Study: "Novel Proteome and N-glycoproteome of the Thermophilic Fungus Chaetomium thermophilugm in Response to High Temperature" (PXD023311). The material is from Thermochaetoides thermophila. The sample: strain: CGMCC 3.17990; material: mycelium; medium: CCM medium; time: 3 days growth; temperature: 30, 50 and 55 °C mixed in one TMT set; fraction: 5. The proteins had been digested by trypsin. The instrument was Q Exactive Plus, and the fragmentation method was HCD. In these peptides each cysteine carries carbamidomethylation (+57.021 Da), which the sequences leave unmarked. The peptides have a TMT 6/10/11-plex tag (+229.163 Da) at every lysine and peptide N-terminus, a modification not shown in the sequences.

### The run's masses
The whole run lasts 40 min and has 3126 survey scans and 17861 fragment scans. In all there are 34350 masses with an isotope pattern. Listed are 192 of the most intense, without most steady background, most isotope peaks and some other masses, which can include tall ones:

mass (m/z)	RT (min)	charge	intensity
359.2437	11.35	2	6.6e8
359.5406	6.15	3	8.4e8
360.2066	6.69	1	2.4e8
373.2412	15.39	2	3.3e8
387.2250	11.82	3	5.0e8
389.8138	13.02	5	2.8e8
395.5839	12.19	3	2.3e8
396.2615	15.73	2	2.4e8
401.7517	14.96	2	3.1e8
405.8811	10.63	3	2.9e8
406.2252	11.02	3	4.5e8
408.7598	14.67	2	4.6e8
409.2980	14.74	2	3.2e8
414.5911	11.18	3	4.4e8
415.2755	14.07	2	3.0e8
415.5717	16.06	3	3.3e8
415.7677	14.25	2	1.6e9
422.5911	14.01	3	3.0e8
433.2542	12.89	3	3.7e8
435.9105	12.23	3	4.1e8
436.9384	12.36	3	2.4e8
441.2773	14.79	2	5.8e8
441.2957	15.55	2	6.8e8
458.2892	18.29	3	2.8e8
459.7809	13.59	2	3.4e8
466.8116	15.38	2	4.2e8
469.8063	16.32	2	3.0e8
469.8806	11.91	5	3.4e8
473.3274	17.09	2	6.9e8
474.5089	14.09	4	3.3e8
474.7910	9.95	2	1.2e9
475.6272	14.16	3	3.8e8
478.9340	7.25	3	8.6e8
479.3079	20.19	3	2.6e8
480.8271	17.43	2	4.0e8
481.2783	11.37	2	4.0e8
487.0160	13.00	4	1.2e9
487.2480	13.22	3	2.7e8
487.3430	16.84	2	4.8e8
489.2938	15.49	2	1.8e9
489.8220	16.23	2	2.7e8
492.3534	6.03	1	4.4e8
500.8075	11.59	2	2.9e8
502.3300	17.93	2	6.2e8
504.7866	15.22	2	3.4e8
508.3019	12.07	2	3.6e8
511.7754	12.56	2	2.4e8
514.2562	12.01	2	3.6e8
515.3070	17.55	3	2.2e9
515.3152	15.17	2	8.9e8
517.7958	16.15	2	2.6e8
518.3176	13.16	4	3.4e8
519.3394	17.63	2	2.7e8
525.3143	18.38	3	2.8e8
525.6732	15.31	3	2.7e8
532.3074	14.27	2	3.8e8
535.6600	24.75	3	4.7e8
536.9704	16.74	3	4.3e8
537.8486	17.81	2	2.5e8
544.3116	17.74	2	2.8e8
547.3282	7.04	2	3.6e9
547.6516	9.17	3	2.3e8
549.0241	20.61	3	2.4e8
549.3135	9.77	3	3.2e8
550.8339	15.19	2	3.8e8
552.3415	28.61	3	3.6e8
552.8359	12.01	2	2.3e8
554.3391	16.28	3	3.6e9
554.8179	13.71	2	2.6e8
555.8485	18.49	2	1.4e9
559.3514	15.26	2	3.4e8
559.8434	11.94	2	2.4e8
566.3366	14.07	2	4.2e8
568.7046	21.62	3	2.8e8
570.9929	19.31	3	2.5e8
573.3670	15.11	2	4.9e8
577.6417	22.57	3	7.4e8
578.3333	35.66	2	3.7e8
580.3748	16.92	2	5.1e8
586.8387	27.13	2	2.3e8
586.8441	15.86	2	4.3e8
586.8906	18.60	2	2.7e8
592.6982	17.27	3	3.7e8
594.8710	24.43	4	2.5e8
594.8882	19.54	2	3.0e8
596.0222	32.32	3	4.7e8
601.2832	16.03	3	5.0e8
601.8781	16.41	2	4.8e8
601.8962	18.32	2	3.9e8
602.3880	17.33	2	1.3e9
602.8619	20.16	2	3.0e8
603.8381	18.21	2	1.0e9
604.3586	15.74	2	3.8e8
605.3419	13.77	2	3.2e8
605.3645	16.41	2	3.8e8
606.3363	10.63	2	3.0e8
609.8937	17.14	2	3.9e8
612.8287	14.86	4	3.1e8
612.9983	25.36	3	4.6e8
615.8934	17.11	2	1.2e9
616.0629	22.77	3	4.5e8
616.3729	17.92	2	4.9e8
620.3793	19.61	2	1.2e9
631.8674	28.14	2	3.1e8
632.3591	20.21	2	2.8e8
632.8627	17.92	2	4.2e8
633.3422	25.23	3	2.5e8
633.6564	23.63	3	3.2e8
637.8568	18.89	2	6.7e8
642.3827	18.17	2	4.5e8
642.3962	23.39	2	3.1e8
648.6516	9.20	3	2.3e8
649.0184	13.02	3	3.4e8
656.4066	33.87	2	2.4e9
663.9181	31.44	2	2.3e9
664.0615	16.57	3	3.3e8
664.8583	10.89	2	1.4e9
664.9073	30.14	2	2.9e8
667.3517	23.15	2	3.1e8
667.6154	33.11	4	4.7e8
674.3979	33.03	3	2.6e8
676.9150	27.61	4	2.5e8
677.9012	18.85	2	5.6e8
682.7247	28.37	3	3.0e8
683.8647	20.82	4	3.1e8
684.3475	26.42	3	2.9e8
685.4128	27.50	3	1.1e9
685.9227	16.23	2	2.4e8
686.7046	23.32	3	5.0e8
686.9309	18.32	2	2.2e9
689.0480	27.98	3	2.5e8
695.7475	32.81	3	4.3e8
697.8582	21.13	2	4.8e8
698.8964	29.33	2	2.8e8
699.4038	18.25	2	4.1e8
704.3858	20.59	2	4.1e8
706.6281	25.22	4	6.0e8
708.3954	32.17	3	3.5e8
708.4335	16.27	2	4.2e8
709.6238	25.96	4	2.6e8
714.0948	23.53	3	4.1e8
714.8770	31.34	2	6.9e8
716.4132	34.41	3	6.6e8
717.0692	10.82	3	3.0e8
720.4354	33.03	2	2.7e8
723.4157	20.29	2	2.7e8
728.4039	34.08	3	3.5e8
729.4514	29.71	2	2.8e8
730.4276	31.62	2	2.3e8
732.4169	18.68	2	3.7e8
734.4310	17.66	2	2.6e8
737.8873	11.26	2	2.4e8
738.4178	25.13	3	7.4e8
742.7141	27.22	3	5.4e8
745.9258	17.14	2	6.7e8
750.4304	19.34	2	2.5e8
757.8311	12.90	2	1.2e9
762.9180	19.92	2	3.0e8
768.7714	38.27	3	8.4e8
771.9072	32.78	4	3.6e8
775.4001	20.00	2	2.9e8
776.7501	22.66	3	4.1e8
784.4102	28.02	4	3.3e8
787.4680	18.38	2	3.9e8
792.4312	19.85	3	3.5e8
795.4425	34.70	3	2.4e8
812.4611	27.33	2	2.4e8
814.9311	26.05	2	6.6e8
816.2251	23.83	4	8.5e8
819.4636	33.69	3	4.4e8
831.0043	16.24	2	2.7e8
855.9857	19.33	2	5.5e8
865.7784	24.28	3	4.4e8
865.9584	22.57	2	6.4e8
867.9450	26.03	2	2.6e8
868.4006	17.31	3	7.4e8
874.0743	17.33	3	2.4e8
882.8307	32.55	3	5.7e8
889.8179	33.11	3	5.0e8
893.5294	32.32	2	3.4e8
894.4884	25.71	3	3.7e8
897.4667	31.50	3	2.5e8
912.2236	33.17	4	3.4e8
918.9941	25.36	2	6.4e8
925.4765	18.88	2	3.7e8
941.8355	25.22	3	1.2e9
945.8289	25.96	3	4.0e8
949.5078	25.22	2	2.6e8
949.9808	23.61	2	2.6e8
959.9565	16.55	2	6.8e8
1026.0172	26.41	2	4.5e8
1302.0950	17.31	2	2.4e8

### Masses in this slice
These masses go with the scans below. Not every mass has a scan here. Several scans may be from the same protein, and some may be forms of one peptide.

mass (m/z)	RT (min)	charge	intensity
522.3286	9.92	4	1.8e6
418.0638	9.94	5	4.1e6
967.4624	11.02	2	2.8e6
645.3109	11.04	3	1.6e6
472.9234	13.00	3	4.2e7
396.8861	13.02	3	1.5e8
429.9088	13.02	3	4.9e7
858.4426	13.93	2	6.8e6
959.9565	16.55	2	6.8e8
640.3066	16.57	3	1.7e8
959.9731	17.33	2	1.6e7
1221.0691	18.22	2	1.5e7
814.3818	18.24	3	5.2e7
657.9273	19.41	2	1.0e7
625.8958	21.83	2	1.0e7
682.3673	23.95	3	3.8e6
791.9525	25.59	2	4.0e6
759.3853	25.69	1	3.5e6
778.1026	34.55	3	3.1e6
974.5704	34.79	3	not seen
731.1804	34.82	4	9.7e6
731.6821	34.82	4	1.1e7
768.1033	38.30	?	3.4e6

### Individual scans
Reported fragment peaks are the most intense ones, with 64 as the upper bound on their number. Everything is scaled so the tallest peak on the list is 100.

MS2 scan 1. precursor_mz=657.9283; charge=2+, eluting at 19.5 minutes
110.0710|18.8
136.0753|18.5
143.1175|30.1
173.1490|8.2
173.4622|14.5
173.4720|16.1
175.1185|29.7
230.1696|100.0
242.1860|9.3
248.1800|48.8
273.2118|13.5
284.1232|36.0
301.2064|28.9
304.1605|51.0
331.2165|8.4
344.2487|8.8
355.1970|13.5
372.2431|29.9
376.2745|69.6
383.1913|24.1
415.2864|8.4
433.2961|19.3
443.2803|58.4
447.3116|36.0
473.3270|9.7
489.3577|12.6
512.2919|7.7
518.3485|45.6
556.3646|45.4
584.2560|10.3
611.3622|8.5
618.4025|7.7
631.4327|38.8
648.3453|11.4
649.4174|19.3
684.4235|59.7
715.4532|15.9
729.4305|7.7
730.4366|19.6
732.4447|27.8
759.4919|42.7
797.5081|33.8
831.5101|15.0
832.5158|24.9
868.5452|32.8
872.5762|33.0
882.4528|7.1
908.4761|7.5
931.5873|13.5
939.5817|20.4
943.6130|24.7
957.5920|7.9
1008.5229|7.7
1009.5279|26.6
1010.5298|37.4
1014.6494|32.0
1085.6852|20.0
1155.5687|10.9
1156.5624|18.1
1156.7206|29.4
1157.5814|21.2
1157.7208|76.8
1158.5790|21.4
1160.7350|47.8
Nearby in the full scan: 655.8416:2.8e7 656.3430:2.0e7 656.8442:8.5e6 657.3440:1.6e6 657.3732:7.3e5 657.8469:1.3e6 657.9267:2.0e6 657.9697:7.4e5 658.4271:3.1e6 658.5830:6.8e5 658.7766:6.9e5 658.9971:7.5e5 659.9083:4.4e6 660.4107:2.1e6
Top hit: AAAIQLAAK
Certainty: 99%
Runners-up: none found
Peak annotations:
mz,ion
376.2745,y1+
447.3116,y2+
518.3485,y3+
631.4327,y4+
759.4919,y5+
872.5762,y6+
943.6130,y7+
1014.6494,y8+
301.2064,b1+
372.2431,b2+
443.2803,b3+
556.3646,b4+
684.4235,b5+
797.5081,b6+
868.5452,b7+
939.5817,b8+
273.2118,a1+
344.2487,a2+
415.2864,a3+
649.4174,p-NH3++
230.1696,intact tag

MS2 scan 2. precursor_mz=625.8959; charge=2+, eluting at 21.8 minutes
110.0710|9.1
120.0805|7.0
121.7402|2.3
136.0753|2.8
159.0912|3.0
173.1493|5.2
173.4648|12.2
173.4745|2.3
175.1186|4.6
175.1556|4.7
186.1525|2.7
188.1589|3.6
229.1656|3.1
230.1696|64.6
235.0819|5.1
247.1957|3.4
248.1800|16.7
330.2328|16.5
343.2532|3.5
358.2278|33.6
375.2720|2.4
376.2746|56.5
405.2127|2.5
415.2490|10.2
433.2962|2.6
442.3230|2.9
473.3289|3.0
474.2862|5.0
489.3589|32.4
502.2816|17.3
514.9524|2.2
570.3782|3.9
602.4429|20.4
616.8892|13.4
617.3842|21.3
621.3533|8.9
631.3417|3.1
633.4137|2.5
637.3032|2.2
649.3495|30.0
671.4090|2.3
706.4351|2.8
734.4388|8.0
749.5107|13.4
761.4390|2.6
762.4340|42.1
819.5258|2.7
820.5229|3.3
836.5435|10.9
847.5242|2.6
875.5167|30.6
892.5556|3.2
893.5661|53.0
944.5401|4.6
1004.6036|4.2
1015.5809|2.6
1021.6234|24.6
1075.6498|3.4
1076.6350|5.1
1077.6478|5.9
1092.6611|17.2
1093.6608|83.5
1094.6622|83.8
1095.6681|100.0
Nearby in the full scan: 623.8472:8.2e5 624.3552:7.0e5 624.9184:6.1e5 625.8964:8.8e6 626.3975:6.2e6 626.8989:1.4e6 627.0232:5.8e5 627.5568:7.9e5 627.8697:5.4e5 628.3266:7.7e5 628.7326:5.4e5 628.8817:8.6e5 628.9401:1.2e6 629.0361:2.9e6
Top hit: QGSFIIK
Certainty: 99%
Runners-up: none found
Peak annotations:
mz,ion
376.2746,y1+
489.3589,y2+
602.4429,y3+
749.5107,y4+
836.5435,y5+
893.5661,y6+
358.2278,b1+
415.2490,b2+
502.2816,b3+
649.3495,b4+
762.4340,b5+
875.5167,b6+
631.3417,b4-H2O+
330.2328,a1+
474.2862,a3+
621.3533,a4+
734.4388,a5+
847.5242,a6+
616.8892,p-H2O++
617.3842,p-NH3++
405.2127,int. GSFI
120.0805,imm. F
230.1696,intact tag

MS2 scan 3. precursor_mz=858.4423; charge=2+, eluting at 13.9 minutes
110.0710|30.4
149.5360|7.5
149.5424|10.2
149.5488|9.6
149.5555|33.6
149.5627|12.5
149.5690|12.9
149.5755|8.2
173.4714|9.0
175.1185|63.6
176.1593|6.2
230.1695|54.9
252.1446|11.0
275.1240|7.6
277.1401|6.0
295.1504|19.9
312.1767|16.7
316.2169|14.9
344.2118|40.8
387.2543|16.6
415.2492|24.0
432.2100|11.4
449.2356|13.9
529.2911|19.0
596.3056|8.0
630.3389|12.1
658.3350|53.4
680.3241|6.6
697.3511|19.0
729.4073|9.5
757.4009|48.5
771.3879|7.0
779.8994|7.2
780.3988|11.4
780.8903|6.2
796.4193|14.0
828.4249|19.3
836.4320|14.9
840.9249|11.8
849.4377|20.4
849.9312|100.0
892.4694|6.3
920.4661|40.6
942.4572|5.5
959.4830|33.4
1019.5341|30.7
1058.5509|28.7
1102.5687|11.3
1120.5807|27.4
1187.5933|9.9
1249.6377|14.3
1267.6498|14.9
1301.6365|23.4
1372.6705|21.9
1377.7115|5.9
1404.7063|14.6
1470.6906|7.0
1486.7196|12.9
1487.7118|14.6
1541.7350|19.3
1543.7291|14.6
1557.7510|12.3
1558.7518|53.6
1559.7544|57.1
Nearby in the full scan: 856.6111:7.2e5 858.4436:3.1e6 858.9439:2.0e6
Top hit: NANEVYVTFHHR
Certainty: 99%
Runners-up: none found
Peak annotations:
mz,ion
175.1185,y1+
312.1767,y2+
449.2356,y3+
596.3056,y4+
697.3511,y5+
796.4193,y6+
959.4830,y7+
1058.5509,y8+
1187.5933,y9+
1301.6365,y10+
1372.6705,y11+
344.2118,b1+
415.2492,b2+
529.2911,b3+
658.3350,b4+
757.4009,b5+
920.4661,b6+
1019.5341,b7+
1120.5807,b8+
1267.6498,b9+
1404.7063,b10+
771.3879,b11++
295.1504,y2-NH3+
432.2100,y3-NH3+
680.3241,y5-NH3+
942.4572,y7-NH3+
1102.5687,b8-H2O+
1249.6377,b9-H2O+
316.2169,a1+
387.2543,a2+
630.3389,a4+
729.4073,a5+
892.4694,a6+
849.4377,p-H2O++
849.9312,p-NH3++
275.1240,int. HH
110.0710,imm. H
230.1695,intact tag

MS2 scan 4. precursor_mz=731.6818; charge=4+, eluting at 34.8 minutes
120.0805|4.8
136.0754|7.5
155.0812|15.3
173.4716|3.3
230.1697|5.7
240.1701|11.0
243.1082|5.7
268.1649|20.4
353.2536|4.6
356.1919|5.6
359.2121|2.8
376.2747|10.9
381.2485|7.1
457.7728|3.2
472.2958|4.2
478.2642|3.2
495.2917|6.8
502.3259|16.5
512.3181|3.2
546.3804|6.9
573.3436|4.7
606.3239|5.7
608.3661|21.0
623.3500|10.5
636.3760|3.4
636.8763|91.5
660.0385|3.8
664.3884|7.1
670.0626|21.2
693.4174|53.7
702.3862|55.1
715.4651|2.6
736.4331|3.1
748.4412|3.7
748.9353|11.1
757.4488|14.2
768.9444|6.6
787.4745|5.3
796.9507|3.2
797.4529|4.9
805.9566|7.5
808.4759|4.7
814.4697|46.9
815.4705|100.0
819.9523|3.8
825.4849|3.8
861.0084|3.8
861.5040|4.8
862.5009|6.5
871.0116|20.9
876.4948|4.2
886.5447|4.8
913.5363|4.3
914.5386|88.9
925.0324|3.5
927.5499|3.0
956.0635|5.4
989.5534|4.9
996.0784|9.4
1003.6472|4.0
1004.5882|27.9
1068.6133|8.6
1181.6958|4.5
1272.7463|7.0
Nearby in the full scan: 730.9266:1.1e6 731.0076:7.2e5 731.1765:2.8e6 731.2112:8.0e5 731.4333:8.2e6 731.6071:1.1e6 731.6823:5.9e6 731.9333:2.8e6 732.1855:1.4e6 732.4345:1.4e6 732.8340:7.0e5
Top hit: ELTELVPGILNQLGPDSLASLRK isolated at M+2
Certainty: 99%
Runners-up: none found
Peak annotations:
mz,ion
376.2747,y1+
1003.6472,y7+
502.3259,y7++
608.3661,y9++
1272.7463,y10+
636.8763,y10++
693.4174,y11++
757.4488,y12++
814.4697,y13++
871.0116,y14++
927.5499,y15++
956.0635,y16++
1004.5882,y17++
670.0626,y17+++
359.2121,b1+
472.2958,b2+
573.3436,b3+
702.3862,b4+
815.4705,b5+
914.5386,b6+
1068.6133,b8+
1181.6958,b9+
715.4651,y4-NH3+
748.4412,y12-H2O++
748.9353,y12-NH3++
805.9566,y13-NH3++
862.5009,y14-NH3++
996.0784,y17-NH3++
797.4529,b5-H2O+
787.4745,a5+
886.5447,a6+
155.0812,int. PG
243.1082,int. NQ
268.1649,int. PGI
356.1919,int. LNQ
381.2485,int. PGIL
495.2917,int. PGILN
623.3500,int. PGILNQ
230.1697,intact tag

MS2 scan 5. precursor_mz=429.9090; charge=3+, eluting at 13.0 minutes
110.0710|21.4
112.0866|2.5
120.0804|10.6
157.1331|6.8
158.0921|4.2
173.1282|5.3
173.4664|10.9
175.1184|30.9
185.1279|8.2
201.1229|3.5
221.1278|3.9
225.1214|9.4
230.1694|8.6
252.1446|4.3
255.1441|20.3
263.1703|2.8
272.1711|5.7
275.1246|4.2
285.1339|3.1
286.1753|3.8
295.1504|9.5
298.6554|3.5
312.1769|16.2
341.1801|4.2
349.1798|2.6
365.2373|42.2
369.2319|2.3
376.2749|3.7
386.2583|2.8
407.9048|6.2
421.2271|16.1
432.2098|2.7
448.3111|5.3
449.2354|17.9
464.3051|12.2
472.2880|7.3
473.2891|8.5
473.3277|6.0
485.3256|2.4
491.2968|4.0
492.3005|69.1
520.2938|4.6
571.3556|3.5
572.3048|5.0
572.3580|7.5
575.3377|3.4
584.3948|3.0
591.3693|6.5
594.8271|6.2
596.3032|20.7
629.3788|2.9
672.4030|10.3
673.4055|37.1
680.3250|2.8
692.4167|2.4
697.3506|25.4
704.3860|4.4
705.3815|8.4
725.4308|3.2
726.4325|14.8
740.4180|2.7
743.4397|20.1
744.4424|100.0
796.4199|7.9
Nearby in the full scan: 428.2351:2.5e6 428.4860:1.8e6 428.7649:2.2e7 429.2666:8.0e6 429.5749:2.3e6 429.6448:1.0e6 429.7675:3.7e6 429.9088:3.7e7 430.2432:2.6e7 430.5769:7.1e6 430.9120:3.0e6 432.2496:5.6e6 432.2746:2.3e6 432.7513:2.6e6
Compared with scan 3, this peptide measures about 428.16 Da lighter. Recurring here: scan 3's y1+, y2+, y3+, y4+, y5+ and y6+. Shifted by that mass: scan 3's b6+ to 492.3005 (b2+ here), b7+ to 591.3693 (b3+ here), b8+ to 692.4167 (b4+ here).
Top hit: VYVTFHHR
Certainty: 99%
Runners-up: none found
Peak annotations:
mz,ion
175.1184,y1+
312.1769,y2+
449.2354,y3+
225.1214,y3++
596.3032,y4+
298.6554,y4++
697.3506,y5+
349.1798,y5++
796.4199,y6+
492.3005,b2+
591.3693,b3+
692.4167,b4+
158.0921,y1-NH3+
295.1504,y2-NH3+
432.2098,y3-NH3+
680.3250,y5-NH3+
464.3051,a2+
110.0710,imm. H
112.0866,imm. R-NH3
120.0804,imm. F
230.1694,intact tag

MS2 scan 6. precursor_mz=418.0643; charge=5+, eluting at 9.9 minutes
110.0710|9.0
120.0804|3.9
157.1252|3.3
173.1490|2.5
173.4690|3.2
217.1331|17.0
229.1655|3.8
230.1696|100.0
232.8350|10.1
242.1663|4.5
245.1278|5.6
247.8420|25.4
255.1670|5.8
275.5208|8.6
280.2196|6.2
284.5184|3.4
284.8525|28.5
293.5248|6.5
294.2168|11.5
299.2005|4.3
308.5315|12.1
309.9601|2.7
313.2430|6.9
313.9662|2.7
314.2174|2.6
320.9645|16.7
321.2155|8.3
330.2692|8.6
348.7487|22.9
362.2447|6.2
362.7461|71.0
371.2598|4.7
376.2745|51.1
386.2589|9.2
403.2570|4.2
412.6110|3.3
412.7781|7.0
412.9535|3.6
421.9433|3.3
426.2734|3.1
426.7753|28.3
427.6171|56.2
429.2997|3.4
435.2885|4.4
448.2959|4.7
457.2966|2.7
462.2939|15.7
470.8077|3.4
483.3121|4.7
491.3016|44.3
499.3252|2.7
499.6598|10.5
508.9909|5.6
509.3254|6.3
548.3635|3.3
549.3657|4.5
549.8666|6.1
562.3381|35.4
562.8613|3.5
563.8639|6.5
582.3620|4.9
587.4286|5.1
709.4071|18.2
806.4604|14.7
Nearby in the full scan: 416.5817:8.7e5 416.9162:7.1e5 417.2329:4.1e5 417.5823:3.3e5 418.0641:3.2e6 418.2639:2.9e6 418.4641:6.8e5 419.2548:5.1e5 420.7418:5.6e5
Top hit: KHQAKPFADK
Certainty: 99%
Runners-up: none found
Peak annotations:
mz,ion
376.2745,y1+
491.3016,y2+
562.3381,y3+
709.4071,y4+
806.4604,y5+
582.3620,y6++
587.4286,b1+
294.2168,b1++
362.7461,b2++
242.1663,b2+++
426.7753,b3++
284.8525,b3+++
462.2939,b4++
308.5315,b4+++
427.6171,b5+++
508.9909,b7+++
217.1331,int. PF-CO
245.1278,int. PF
429.2997,int. AK
110.0710,imm. H
120.0804,imm. F
230.1696,intact tag
509.3254,b7+++ iso1

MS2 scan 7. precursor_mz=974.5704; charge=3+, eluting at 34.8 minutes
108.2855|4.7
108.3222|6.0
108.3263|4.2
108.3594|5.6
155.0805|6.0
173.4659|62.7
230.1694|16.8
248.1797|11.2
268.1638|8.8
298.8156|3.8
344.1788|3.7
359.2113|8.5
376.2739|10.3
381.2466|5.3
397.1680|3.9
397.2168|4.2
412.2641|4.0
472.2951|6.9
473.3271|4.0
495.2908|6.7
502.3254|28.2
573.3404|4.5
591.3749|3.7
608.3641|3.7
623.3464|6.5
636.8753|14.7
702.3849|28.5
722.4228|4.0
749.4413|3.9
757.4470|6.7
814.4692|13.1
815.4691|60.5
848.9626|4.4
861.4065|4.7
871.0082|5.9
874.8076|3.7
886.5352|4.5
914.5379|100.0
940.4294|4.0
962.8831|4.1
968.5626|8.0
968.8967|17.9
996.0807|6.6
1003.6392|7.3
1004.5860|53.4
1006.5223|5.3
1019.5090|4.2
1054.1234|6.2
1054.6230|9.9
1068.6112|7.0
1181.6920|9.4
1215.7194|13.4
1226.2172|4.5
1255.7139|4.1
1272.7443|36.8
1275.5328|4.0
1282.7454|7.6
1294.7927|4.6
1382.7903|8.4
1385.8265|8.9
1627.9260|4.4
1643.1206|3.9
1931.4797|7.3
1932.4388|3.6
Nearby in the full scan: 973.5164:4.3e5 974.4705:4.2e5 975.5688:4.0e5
Top hit: ELTELVPGILNQLGPDSLASLRK
Certainty: 99%
Runners-up: none found
Peak annotations:
mz,ion
376.2739,y1+
1003.6392,y7+
502.3254,y7++
1215.7194,y9+
608.3641,y9++
1272.7443,y10+
636.8753,y10++
1385.8265,y11+
757.4470,y12++
1627.9260,y13+
814.4692,y13++
871.0082,y14++
1004.5860,y17++
1054.1234,y18++
359.2113,b1+
472.2951,b2+
573.3404,b3+
702.3849,b4+
815.4691,b5+
914.5379,b6+
1068.6112,b8+
1181.6920,b9+
1255.7139,y10-NH3+
996.0807,y17-NH3++
968.5626,p-H2O+++
968.8967,p-NH3+++
155.0805,int. PG
268.1638,int. PGI
344.1788,int. LTE
381.2466,int. PGIL
495.2908,int. PGILN
623.3464,int. PGILNQ
230.1694,intact tag
1054.6230,y18++ iso1

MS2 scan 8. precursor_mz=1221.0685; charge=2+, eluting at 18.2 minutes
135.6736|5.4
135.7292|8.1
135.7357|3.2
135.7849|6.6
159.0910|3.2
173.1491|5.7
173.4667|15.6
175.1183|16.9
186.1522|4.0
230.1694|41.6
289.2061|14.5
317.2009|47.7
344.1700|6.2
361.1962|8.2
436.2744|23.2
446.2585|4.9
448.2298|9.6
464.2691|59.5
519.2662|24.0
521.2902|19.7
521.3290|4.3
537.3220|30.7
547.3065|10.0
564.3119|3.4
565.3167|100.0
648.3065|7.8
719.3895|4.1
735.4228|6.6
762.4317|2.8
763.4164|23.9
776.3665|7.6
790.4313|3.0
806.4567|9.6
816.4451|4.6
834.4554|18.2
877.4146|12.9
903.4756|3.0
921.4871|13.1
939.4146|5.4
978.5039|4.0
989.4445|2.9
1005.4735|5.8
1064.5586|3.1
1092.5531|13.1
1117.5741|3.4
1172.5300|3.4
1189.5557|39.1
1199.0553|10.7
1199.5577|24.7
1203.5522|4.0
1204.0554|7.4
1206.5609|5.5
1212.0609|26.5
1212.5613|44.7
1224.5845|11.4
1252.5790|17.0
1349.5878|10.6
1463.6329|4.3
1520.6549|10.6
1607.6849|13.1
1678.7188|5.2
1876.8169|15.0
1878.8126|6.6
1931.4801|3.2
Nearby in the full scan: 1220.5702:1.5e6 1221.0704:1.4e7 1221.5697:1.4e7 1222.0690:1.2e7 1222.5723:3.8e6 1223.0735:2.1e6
Top hit: SFTPTASGNCPSQTQEASWR
Certainty: 99%
Runners-up: none found
Peak annotations:
mz,ion
175.1183,y1+
361.1962,y2+
448.2298,y3+
519.2662,y4+
648.3065,y5+
776.3665,y6+
877.4146,y7+
1005.4735,y8+
1189.5557,y10+
1349.5878,y11+
1463.6329,y12+
1520.6549,y13+
1607.6849,y14+
1678.7188,y15+
1876.8169,y17+
989.4445,y18++
317.2009,b1+
464.2691,b2+
565.3167,b3+
763.4164,b5+
834.4554,b6+
921.4871,b7+
978.5039,b8+
1092.5531,b9+
1252.5790,b10+
344.1700,y2-NH3+
1172.5300,y10-NH3+
446.2585,b2-H2O+
547.3065,b3-H2O+
816.4451,b6-H2O+
903.4756,b7-H2O+
289.2061,a1+
436.2744,a2+
537.3220,a3+
735.4228,a5+
806.4567,a6+
1064.5586,a9+
1224.5845,a10+
1212.0609,p-H2O++
1212.5613,p-NH3++
159.0910,imm. W
230.1694,intact tag

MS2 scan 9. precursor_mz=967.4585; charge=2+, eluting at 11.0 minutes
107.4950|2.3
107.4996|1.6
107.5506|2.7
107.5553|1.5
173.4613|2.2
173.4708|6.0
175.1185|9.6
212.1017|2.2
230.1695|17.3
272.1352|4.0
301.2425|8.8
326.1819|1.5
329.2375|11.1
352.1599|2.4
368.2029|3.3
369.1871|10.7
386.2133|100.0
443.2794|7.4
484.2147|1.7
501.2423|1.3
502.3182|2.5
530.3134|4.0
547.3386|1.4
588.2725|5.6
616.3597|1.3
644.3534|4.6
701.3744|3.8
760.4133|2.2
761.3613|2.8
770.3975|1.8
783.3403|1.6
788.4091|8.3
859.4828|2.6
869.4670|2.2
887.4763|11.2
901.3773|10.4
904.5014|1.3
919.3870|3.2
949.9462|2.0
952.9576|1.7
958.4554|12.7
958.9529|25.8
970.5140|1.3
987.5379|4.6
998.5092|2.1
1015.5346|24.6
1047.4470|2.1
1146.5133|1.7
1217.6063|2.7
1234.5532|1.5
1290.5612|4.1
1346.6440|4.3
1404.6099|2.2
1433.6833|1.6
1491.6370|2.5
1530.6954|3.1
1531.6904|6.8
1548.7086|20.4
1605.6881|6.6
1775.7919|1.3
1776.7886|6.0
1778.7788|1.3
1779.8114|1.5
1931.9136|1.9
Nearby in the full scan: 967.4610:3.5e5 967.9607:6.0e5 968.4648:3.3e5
Top hit: VNSNGSVQW(ox)ESDPNR
Certainty: 90%
Runners-up: none found
Peak annotations:
mz,ion
175.1185,y1+
386.2133,y3+
501.2423,y4+
588.2725,y5+
919.3870,y7+
1047.4470,y8+
1146.5133,y9+
1290.5612,y11+
1404.6099,y12+
1491.6370,y13+
1605.6881,y14+
329.2375,b1+
443.2794,b2+
530.3134,b3+
644.3534,b4+
701.3744,b5+
788.4091,b6+
887.4763,b7+
1015.5346,b8+
1217.6063,b9+
1346.6440,b10+
1433.6833,b11+
1548.7086,b12+
272.1352,y2-NH3+
368.2029,y3-H2O+
369.1871,y3-NH3+
484.2147,y4-NH3+
901.3773,y7-H2O+
770.3975,b6-H2O+
869.4670,b7-H2O+
998.5092,b8-NH3+
1530.6954,b12-H2O+
1531.6904,b12-NH3+
301.2425,a1+
502.3182,a3+
616.3597,a4+
760.4133,a6+
859.4828,a7+
987.5379,a8+
958.4554,p-H2O++
958.9529,p-NH3++
212.1017,int. PN
230.1695,intact tag

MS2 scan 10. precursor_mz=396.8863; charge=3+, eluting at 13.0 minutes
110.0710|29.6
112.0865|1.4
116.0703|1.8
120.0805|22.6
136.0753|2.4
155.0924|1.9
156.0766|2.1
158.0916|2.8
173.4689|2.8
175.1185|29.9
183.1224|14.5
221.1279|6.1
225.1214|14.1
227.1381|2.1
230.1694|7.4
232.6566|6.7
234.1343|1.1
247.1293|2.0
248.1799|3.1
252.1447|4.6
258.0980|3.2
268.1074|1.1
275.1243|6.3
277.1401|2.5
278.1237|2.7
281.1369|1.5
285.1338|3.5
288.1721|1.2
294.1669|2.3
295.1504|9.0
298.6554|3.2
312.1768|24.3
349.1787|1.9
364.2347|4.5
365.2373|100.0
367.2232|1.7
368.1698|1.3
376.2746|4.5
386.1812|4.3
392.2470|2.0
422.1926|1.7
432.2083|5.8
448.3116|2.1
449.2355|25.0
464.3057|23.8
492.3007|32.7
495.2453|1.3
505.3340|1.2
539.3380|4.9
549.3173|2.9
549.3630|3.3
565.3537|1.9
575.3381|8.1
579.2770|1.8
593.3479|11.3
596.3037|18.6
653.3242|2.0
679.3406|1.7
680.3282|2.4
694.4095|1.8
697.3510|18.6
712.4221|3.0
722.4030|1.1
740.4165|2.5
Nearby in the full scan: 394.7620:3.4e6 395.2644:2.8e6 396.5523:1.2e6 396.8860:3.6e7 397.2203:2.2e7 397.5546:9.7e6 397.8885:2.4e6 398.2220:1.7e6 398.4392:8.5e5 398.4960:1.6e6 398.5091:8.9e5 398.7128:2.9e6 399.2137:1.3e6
Against scan 5, the neutral mass is about 99.07 Da lighter. The two peak together, so the shorter may have broken off the longer in the ion source. Shared peaks include that scan's y1+, y2+, y3+, y3++, y4+, y4++, y5+ and y5++. Shifted by that mass: scan 5's b3+ to 492.3007 (b2+ here), b4+ to 593.3479 (b3+ here).
Top hit: YVTFHHR
Certainty: 98%
Runners-up: none found
Peak annotations:
mz,ion
175.1185,y1+
312.1768,y2+
449.2355,y3+
225.1214,y3++
596.3037,y4+
298.6554,y4++
697.3510,y5+
349.1787,y5++
492.3007,b2+
593.3479,b3+
740.4165,b4+
158.0916,y1-NH3+
294.1669,y2-H2O+
295.1504,y2-NH3+
432.2083,y3-NH3+
579.2770,y4-NH3+
679.3406,y5-H2O+
680.3282,y5-NH3+
575.3381,b3-H2O+
722.4030,b4-H2O+
365.2373,a1+
464.3057,a2+
565.3537,a3+
712.4221,a4+
247.1293,int. HH-CO
275.1243,int. HH
285.1338,int. FH
368.1698,int. TFH-H2O
386.1812,int. TFH
422.1926,int. FHH
110.0710,imm. H
112.0865,imm. R-NH3
120.0805,imm. F
136.0753,imm. Y
230.1694,intact tag

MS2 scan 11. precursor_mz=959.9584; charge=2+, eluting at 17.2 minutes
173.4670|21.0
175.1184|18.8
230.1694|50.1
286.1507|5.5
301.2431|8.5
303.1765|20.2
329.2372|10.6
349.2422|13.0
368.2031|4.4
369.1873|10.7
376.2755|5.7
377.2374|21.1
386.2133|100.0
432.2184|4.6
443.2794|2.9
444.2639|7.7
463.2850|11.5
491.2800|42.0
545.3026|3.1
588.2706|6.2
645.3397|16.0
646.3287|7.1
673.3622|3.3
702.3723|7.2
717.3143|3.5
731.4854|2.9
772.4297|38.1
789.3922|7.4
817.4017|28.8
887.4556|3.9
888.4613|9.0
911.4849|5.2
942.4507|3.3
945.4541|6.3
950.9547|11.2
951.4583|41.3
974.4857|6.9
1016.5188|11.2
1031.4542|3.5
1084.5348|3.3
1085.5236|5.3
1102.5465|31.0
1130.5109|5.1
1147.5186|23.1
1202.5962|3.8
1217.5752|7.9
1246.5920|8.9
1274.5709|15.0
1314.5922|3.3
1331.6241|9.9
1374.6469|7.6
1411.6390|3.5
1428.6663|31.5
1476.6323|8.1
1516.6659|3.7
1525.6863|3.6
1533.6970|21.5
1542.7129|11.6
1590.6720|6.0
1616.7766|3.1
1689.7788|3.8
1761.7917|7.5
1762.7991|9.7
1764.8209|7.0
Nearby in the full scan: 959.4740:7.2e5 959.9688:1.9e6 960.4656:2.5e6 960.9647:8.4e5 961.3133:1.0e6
Against scan 9, this peptide measures about 15.00 Da lighter. The peaks in common include that scan's b1+, b2+, y1+, y3+ and y5+. Moved by the same mass: scan 9's b9+ to 1202.5962, b12+ to 1533.6970, y13+ to 1476.6323, y14+ to 1590.6720.
Top hit: VNSN(deam)GSVQWESDPNR
Certainty: 98%
Runners-up: none found
Peak annotations:
mz,ion
175.1184,y1+
386.2133,y3+
588.2706,y5+
717.3143,y6+
1031.4542,y8+
1130.5109,y9+
1274.5709,y11+
1476.6323,y13+
1590.6720,y14+
329.2372,b1+
443.2794,b2+
645.3397,b4+
789.3922,b6+
888.4613,b7+
1016.5188,b8+
1202.5962,b9+
1533.6970,b12+
368.2031,y3-H2O+
369.1873,y3-NH3+
1516.6659,b12-NH3+
301.2431,a1+
950.9547,p-H2O++
230.1694,intact tag

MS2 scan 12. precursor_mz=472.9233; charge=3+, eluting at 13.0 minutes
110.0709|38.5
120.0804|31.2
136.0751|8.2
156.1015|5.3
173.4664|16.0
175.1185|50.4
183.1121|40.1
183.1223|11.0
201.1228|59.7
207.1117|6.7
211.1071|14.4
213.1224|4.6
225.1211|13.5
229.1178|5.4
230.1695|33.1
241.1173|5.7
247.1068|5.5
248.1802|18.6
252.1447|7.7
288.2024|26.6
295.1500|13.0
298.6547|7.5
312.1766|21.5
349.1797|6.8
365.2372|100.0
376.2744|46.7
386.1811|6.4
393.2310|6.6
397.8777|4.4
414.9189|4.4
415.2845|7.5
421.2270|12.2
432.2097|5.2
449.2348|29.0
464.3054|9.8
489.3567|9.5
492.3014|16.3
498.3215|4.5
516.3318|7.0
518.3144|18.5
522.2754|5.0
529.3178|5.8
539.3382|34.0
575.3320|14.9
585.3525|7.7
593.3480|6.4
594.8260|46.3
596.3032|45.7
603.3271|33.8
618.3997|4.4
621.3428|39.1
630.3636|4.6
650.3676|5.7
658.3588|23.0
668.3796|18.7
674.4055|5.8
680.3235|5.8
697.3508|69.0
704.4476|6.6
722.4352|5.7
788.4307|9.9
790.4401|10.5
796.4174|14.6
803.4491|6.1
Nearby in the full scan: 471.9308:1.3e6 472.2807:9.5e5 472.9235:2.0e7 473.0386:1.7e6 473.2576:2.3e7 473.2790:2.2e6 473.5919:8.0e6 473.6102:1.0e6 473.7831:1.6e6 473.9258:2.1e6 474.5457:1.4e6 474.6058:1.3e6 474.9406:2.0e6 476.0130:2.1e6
Against scan 5, the neutral mass is about 129.04 Da heavier. The two peak together, so the shorter may have broken off the longer in the ion source. Shared peaks include scan 5's y2+, y3+, y3++, y4+, y4++, y5+, y5++ and y6+. Moved by the same mass: that scan's b2+ to 621.3428 (b3+ here).
Top hit: EVYVTFHHR
Certainty: 99%
Runners-up: none found
Peak annotations:
mz,ion
175.1185,y1+
312.1766,y2+
449.2348,y3+
225.1211,y3++
596.3032,y4+
298.6547,y4++
697.3508,y5+
349.1797,y5++
796.4174,y6+
621.3428,b3+
295.1500,y2-NH3+
432.2097,y3-NH3+
680.3235,y5-NH3+
603.3271,b3-H2O+
803.4491,b5-H2O+
593.3480,a3+
386.1811,int. TFH
110.0709,imm. H
120.0804,imm. F
136.0751,imm. Y
230.1695,intact tag

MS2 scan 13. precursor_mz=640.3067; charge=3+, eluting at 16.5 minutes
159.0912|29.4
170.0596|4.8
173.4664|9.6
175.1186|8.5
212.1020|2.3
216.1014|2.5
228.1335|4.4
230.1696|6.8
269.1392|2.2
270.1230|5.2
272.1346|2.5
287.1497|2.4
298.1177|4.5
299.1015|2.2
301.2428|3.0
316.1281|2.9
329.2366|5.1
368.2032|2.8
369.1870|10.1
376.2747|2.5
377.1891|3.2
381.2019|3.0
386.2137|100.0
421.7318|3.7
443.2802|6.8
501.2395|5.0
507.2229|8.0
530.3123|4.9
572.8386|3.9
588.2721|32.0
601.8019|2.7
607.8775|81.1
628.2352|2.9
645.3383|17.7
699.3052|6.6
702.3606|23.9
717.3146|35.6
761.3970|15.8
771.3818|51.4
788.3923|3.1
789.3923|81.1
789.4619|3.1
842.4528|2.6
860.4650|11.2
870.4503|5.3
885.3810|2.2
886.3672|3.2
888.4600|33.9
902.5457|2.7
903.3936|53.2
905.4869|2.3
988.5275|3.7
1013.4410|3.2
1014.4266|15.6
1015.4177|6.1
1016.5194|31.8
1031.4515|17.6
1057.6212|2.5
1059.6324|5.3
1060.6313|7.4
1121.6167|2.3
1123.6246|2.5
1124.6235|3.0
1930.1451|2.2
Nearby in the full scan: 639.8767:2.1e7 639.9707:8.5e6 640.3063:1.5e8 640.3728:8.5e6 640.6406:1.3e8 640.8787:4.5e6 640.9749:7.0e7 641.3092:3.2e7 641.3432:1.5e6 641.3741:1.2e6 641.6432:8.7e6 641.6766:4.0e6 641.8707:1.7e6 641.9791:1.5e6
The same neutral mass as scan 11, at another charge. The peaks in common include that scan's b6+, b7+, b8+, y1+, y3+, y5+, y6+ and y8+.
Top hit: VNSN(deam)GSVQWESDPNR
Certainty: 99%
Runners-up: none found
Peak annotations:
mz,ion
175.1186,y1+
386.2137,y3+
501.2395,y4+
588.2721,y5+
717.3146,y6+
903.3936,y7+
1031.4515,y8+
329.2366,b1+
443.2802,b2+
530.3123,b3+
645.3383,b4+
702.3606,b5+
789.3923,b6+
888.4600,b7+
1016.5194,b8+
272.1346,y2-NH3+
368.2032,y3-H2O+
369.1870,y3-NH3+
699.3052,y6-H2O+
885.3810,y7-H2O+
886.3672,y7-NH3+
1013.4410,y8-H2O+
1014.4266,y8-NH3+
507.2229,y8-H2O++
771.3818,b6-H2O+
870.4503,b7-H2O+
301.2428,a1+
761.3970,a6+
860.4650,a7+
988.5275,a8+
212.1020,int. PN
228.1335,int. VQ
298.1177,int. WE-H2O
316.1281,int. WE
159.0912,imm. W
230.1696,intact tag

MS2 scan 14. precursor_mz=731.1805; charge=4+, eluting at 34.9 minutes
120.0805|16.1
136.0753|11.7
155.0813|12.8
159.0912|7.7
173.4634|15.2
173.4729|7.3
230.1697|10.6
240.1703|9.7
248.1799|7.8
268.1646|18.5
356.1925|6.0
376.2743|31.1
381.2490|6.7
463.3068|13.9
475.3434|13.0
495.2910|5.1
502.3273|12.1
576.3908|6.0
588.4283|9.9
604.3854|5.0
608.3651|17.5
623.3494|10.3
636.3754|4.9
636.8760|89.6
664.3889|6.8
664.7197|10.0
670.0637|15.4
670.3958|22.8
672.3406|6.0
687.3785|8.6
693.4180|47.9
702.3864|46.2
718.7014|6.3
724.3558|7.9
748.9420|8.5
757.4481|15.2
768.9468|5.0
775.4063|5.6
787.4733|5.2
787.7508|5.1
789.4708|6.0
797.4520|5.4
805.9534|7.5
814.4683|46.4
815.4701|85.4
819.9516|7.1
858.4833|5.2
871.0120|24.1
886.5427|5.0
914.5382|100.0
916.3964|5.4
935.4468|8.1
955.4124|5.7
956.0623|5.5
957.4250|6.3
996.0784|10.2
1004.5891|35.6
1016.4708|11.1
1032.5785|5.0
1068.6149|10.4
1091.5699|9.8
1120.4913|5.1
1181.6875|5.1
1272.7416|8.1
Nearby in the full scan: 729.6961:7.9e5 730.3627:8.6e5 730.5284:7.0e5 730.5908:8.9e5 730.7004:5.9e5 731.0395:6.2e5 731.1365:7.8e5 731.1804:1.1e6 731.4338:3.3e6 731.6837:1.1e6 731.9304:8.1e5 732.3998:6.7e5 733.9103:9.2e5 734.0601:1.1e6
The same neutral mass as scan 7, in a different charge state and at about the same time. Shared peaks include scan 7's y7++, y9++, y10+, y10++, y12++, y13++, y14++ and y17++.
Top hit: ELTELVPGILNQLGPDSLASLRK
Certainty: 99%
Runners-up: none found
Peak annotations:
mz,ion
376.2743,y1+
502.3273,y7++
608.3651,y9++
1272.7416,y10+
636.8760,y10++
693.4180,y11++
757.4481,y12++
814.4683,y13++
871.0120,y14++
956.0623,y16++
1004.5891,y17++
670.0637,y17+++
702.3864,b4+
815.4701,b5+
914.5382,b6+
1068.6149,b8+
1181.6875,b9+
805.9534,y13-NH3++
996.0784,y17-NH3++
797.4520,b5-H2O+
787.4733,a5+
886.5427,a6+
155.0813,int. PG
268.1646,int. PGI
356.1925,int. LNQ
381.2490,int. PGIL
495.2910,int. PGILN
623.3494,int. PGILNQ
230.1697,intact tag
670.3958,y17+++ iso1

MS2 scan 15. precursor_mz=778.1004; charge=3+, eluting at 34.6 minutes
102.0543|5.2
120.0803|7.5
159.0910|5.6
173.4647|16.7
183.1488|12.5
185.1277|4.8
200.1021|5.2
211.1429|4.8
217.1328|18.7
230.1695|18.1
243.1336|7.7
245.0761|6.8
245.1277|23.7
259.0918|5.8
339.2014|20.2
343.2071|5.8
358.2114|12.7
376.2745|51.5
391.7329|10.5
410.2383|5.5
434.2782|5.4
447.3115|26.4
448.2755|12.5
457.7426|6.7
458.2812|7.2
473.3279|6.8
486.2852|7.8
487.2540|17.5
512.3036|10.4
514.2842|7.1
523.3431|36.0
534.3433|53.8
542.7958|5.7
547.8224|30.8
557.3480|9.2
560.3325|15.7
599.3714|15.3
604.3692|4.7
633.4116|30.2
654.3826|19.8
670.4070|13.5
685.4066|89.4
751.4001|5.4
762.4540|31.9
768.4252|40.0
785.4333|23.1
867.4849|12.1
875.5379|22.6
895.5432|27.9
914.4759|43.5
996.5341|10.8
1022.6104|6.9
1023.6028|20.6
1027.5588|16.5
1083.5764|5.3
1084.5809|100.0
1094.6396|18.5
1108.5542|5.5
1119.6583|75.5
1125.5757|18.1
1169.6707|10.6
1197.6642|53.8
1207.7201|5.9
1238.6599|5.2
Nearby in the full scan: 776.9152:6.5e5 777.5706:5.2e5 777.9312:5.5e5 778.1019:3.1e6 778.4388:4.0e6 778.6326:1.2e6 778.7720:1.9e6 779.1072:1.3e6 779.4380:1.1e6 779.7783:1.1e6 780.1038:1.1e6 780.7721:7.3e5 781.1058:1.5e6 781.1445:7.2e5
Top hit: LN(deam)VQPIQAIEEVNMFK
Certainty: 98%
Runners-up: none found
Peak annotations:
mz,ion
376.2745,y1+
523.3431,y2+
654.3826,y3+
768.4252,y4+
867.4849,y5+
996.5341,y6+
1125.5757,y7+
1238.6599,y8+
458.2812,b2+
557.3480,b3+
685.4066,b4+
895.5432,b6+
1023.6028,b7+
1094.6396,b8+
1207.7201,b9+
751.4001,y4-NH3+
1108.5542,y7-NH3+
339.2014,int. QPI
410.2383,int. PIQA
102.0543,imm. E
120.0803,imm. F
230.1695,intact tag

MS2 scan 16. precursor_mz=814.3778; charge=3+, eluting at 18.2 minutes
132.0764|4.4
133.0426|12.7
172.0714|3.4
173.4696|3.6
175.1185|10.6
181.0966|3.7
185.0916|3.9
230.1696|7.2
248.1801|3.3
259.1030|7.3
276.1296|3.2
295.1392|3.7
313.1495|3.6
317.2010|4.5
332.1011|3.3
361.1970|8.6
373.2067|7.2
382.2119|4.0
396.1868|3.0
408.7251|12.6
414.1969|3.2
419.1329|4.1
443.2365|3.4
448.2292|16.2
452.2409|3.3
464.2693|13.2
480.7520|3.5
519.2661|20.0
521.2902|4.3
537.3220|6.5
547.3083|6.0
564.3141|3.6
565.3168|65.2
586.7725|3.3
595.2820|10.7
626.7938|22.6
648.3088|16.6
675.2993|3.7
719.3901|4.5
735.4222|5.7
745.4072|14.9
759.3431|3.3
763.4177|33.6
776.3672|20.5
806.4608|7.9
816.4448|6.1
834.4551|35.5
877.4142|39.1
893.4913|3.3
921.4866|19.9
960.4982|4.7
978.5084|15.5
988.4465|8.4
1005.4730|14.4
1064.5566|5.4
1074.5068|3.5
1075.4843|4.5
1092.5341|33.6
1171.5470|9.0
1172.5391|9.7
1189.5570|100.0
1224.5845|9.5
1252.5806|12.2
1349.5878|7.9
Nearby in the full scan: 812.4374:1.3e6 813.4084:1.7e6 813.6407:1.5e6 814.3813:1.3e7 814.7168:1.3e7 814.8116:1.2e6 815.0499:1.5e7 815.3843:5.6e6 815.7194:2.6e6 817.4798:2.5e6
Same neutral mass as scan 8, at another charge and at about the same time. Recurring here: scan 8's y3+, y4+, y5+, y6+, y7+, y8+, y10+ and y11+.
Top hit: SFTPTASGNCPSQTQEASWR
Certainty: 99%
Runners-up: none found
Peak annotations:
mz,ion
175.1185,y1+
361.1970,y2+
448.2292,y3+
519.2661,y4+
648.3088,y5+
776.3672,y6+
877.4142,y7+
1005.4730,y8+
1189.5570,y10+
595.2820,y10++
1349.5878,y11+
675.2993,y11++
317.2010,b1+
464.2693,b2+
565.3168,b3+
763.4177,b5+
834.4551,b6+
921.4866,b7+
978.5084,b8+
1252.5806,b10+
759.3431,y6-NH3+
988.4465,y8-NH3+
1075.4843,y9-NH3+
1171.5470,y10-H2O+
1172.5391,y10-NH3+
586.7725,y10-NH3++
547.3083,b3-H2O+
745.4072,b5-H2O+
816.4448,b6-H2O+
960.4982,b8-H2O+
537.3220,a3+
735.4222,a5+
806.4608,a6+
893.4913,a7+
1224.5845,a10+
172.0714,int. GN
185.0916,int. PS
259.1030,int. SGN
295.1392,int. PSQ-H2O
313.1495,int. PSQ
332.1011,int. GNC
414.1969,int. PSQT
419.1329,int. SGNC
133.0426,imm. C(cam)
230.1696,intact tag

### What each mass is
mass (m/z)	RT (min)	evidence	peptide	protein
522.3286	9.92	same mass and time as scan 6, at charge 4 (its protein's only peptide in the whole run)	KHQAKPFADK	Alpha-1,4 glucan phosphorylase (G0S3W5) (rests on one peptide)
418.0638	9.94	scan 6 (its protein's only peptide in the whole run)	KHQAKPFADK	Alpha-1,4 glucan phosphorylase (G0S3W5) (rests on one peptide)
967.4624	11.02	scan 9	VNSNGSVQW(ox)ESDPNR	Glucoamylase (G0RZA2)
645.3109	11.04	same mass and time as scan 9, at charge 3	VNSNGSVQW(ox)ESDPNR	Glucoamylase (G0RZA2)
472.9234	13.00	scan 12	EVYVTFHHR	Glucoamylase (G0RZA2)
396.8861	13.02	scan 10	YVTFHHR	Glucoamylase (G0RZA2)
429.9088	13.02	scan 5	VYVTFHHR	Glucoamylase (G0RZA2)
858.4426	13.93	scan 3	NANEVYVTFHHR	Glucoamylase (G0RZA2)
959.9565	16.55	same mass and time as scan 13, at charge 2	VNSN(deam)GSVQWESDPNR	Glucoamylase (G0RZA2)
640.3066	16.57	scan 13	VNSN(deam)GSVQWESDPNR	Glucoamylase (G0RZA2)
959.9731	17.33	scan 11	VNSN(deam)GSVQWESDPNR	Glucoamylase (G0RZA2)
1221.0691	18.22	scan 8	SFTPTASGNCPSQTQEASWR	Glucoamylase (G0RZA2)
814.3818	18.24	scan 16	SFTPTASGNCPSQTQEASWR	Glucoamylase (G0RZA2)
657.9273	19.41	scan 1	AAAIQLAAK	3-dehydrosphinganine reductase (G0S4H2)
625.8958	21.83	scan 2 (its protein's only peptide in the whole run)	QGSFIIK	Myosin-1 (G0SCX1) (rests on one peptide)
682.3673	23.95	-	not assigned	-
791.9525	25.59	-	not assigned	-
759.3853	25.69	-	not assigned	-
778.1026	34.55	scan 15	LN(deam)VQPIQAIEEVNMFK	Nascent polypeptide-associated complex subunit beta (G0S1Q0)
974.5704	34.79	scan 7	ELTELVPGILNQLGPDSLASLRK	Nascent polypeptide-associated complex subunit beta (G0S1Q0)
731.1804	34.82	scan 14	ELTELVPGILNQLGPDSLASLRK	Nascent polypeptide-associated complex subunit beta (G0S1Q0)
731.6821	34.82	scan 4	ELTELVPGILNQLGPDSLASLRK isolated at M+2	Nascent polypeptide-associated complex subunit beta (G0S1Q0)
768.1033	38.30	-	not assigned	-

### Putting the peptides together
- Scans 3, 5, 8, 9, 10, 11, 12, 13 and 16: 6 peptides of Glucoamylase (CTHT_0002240, G0RZA2, Chaetomium thermophilum). These scans cover residues 561-572 and 633-667 of its 667 residues.
- Scans 4, 7, 14 and 15: 2 peptides of Nascent polypeptide-associated complex subunit beta (CTHT_0014390, G0S1Q0, Chaetomium thermophilum). These scans cover residues 86-101 and 133-155 of its 215 residues.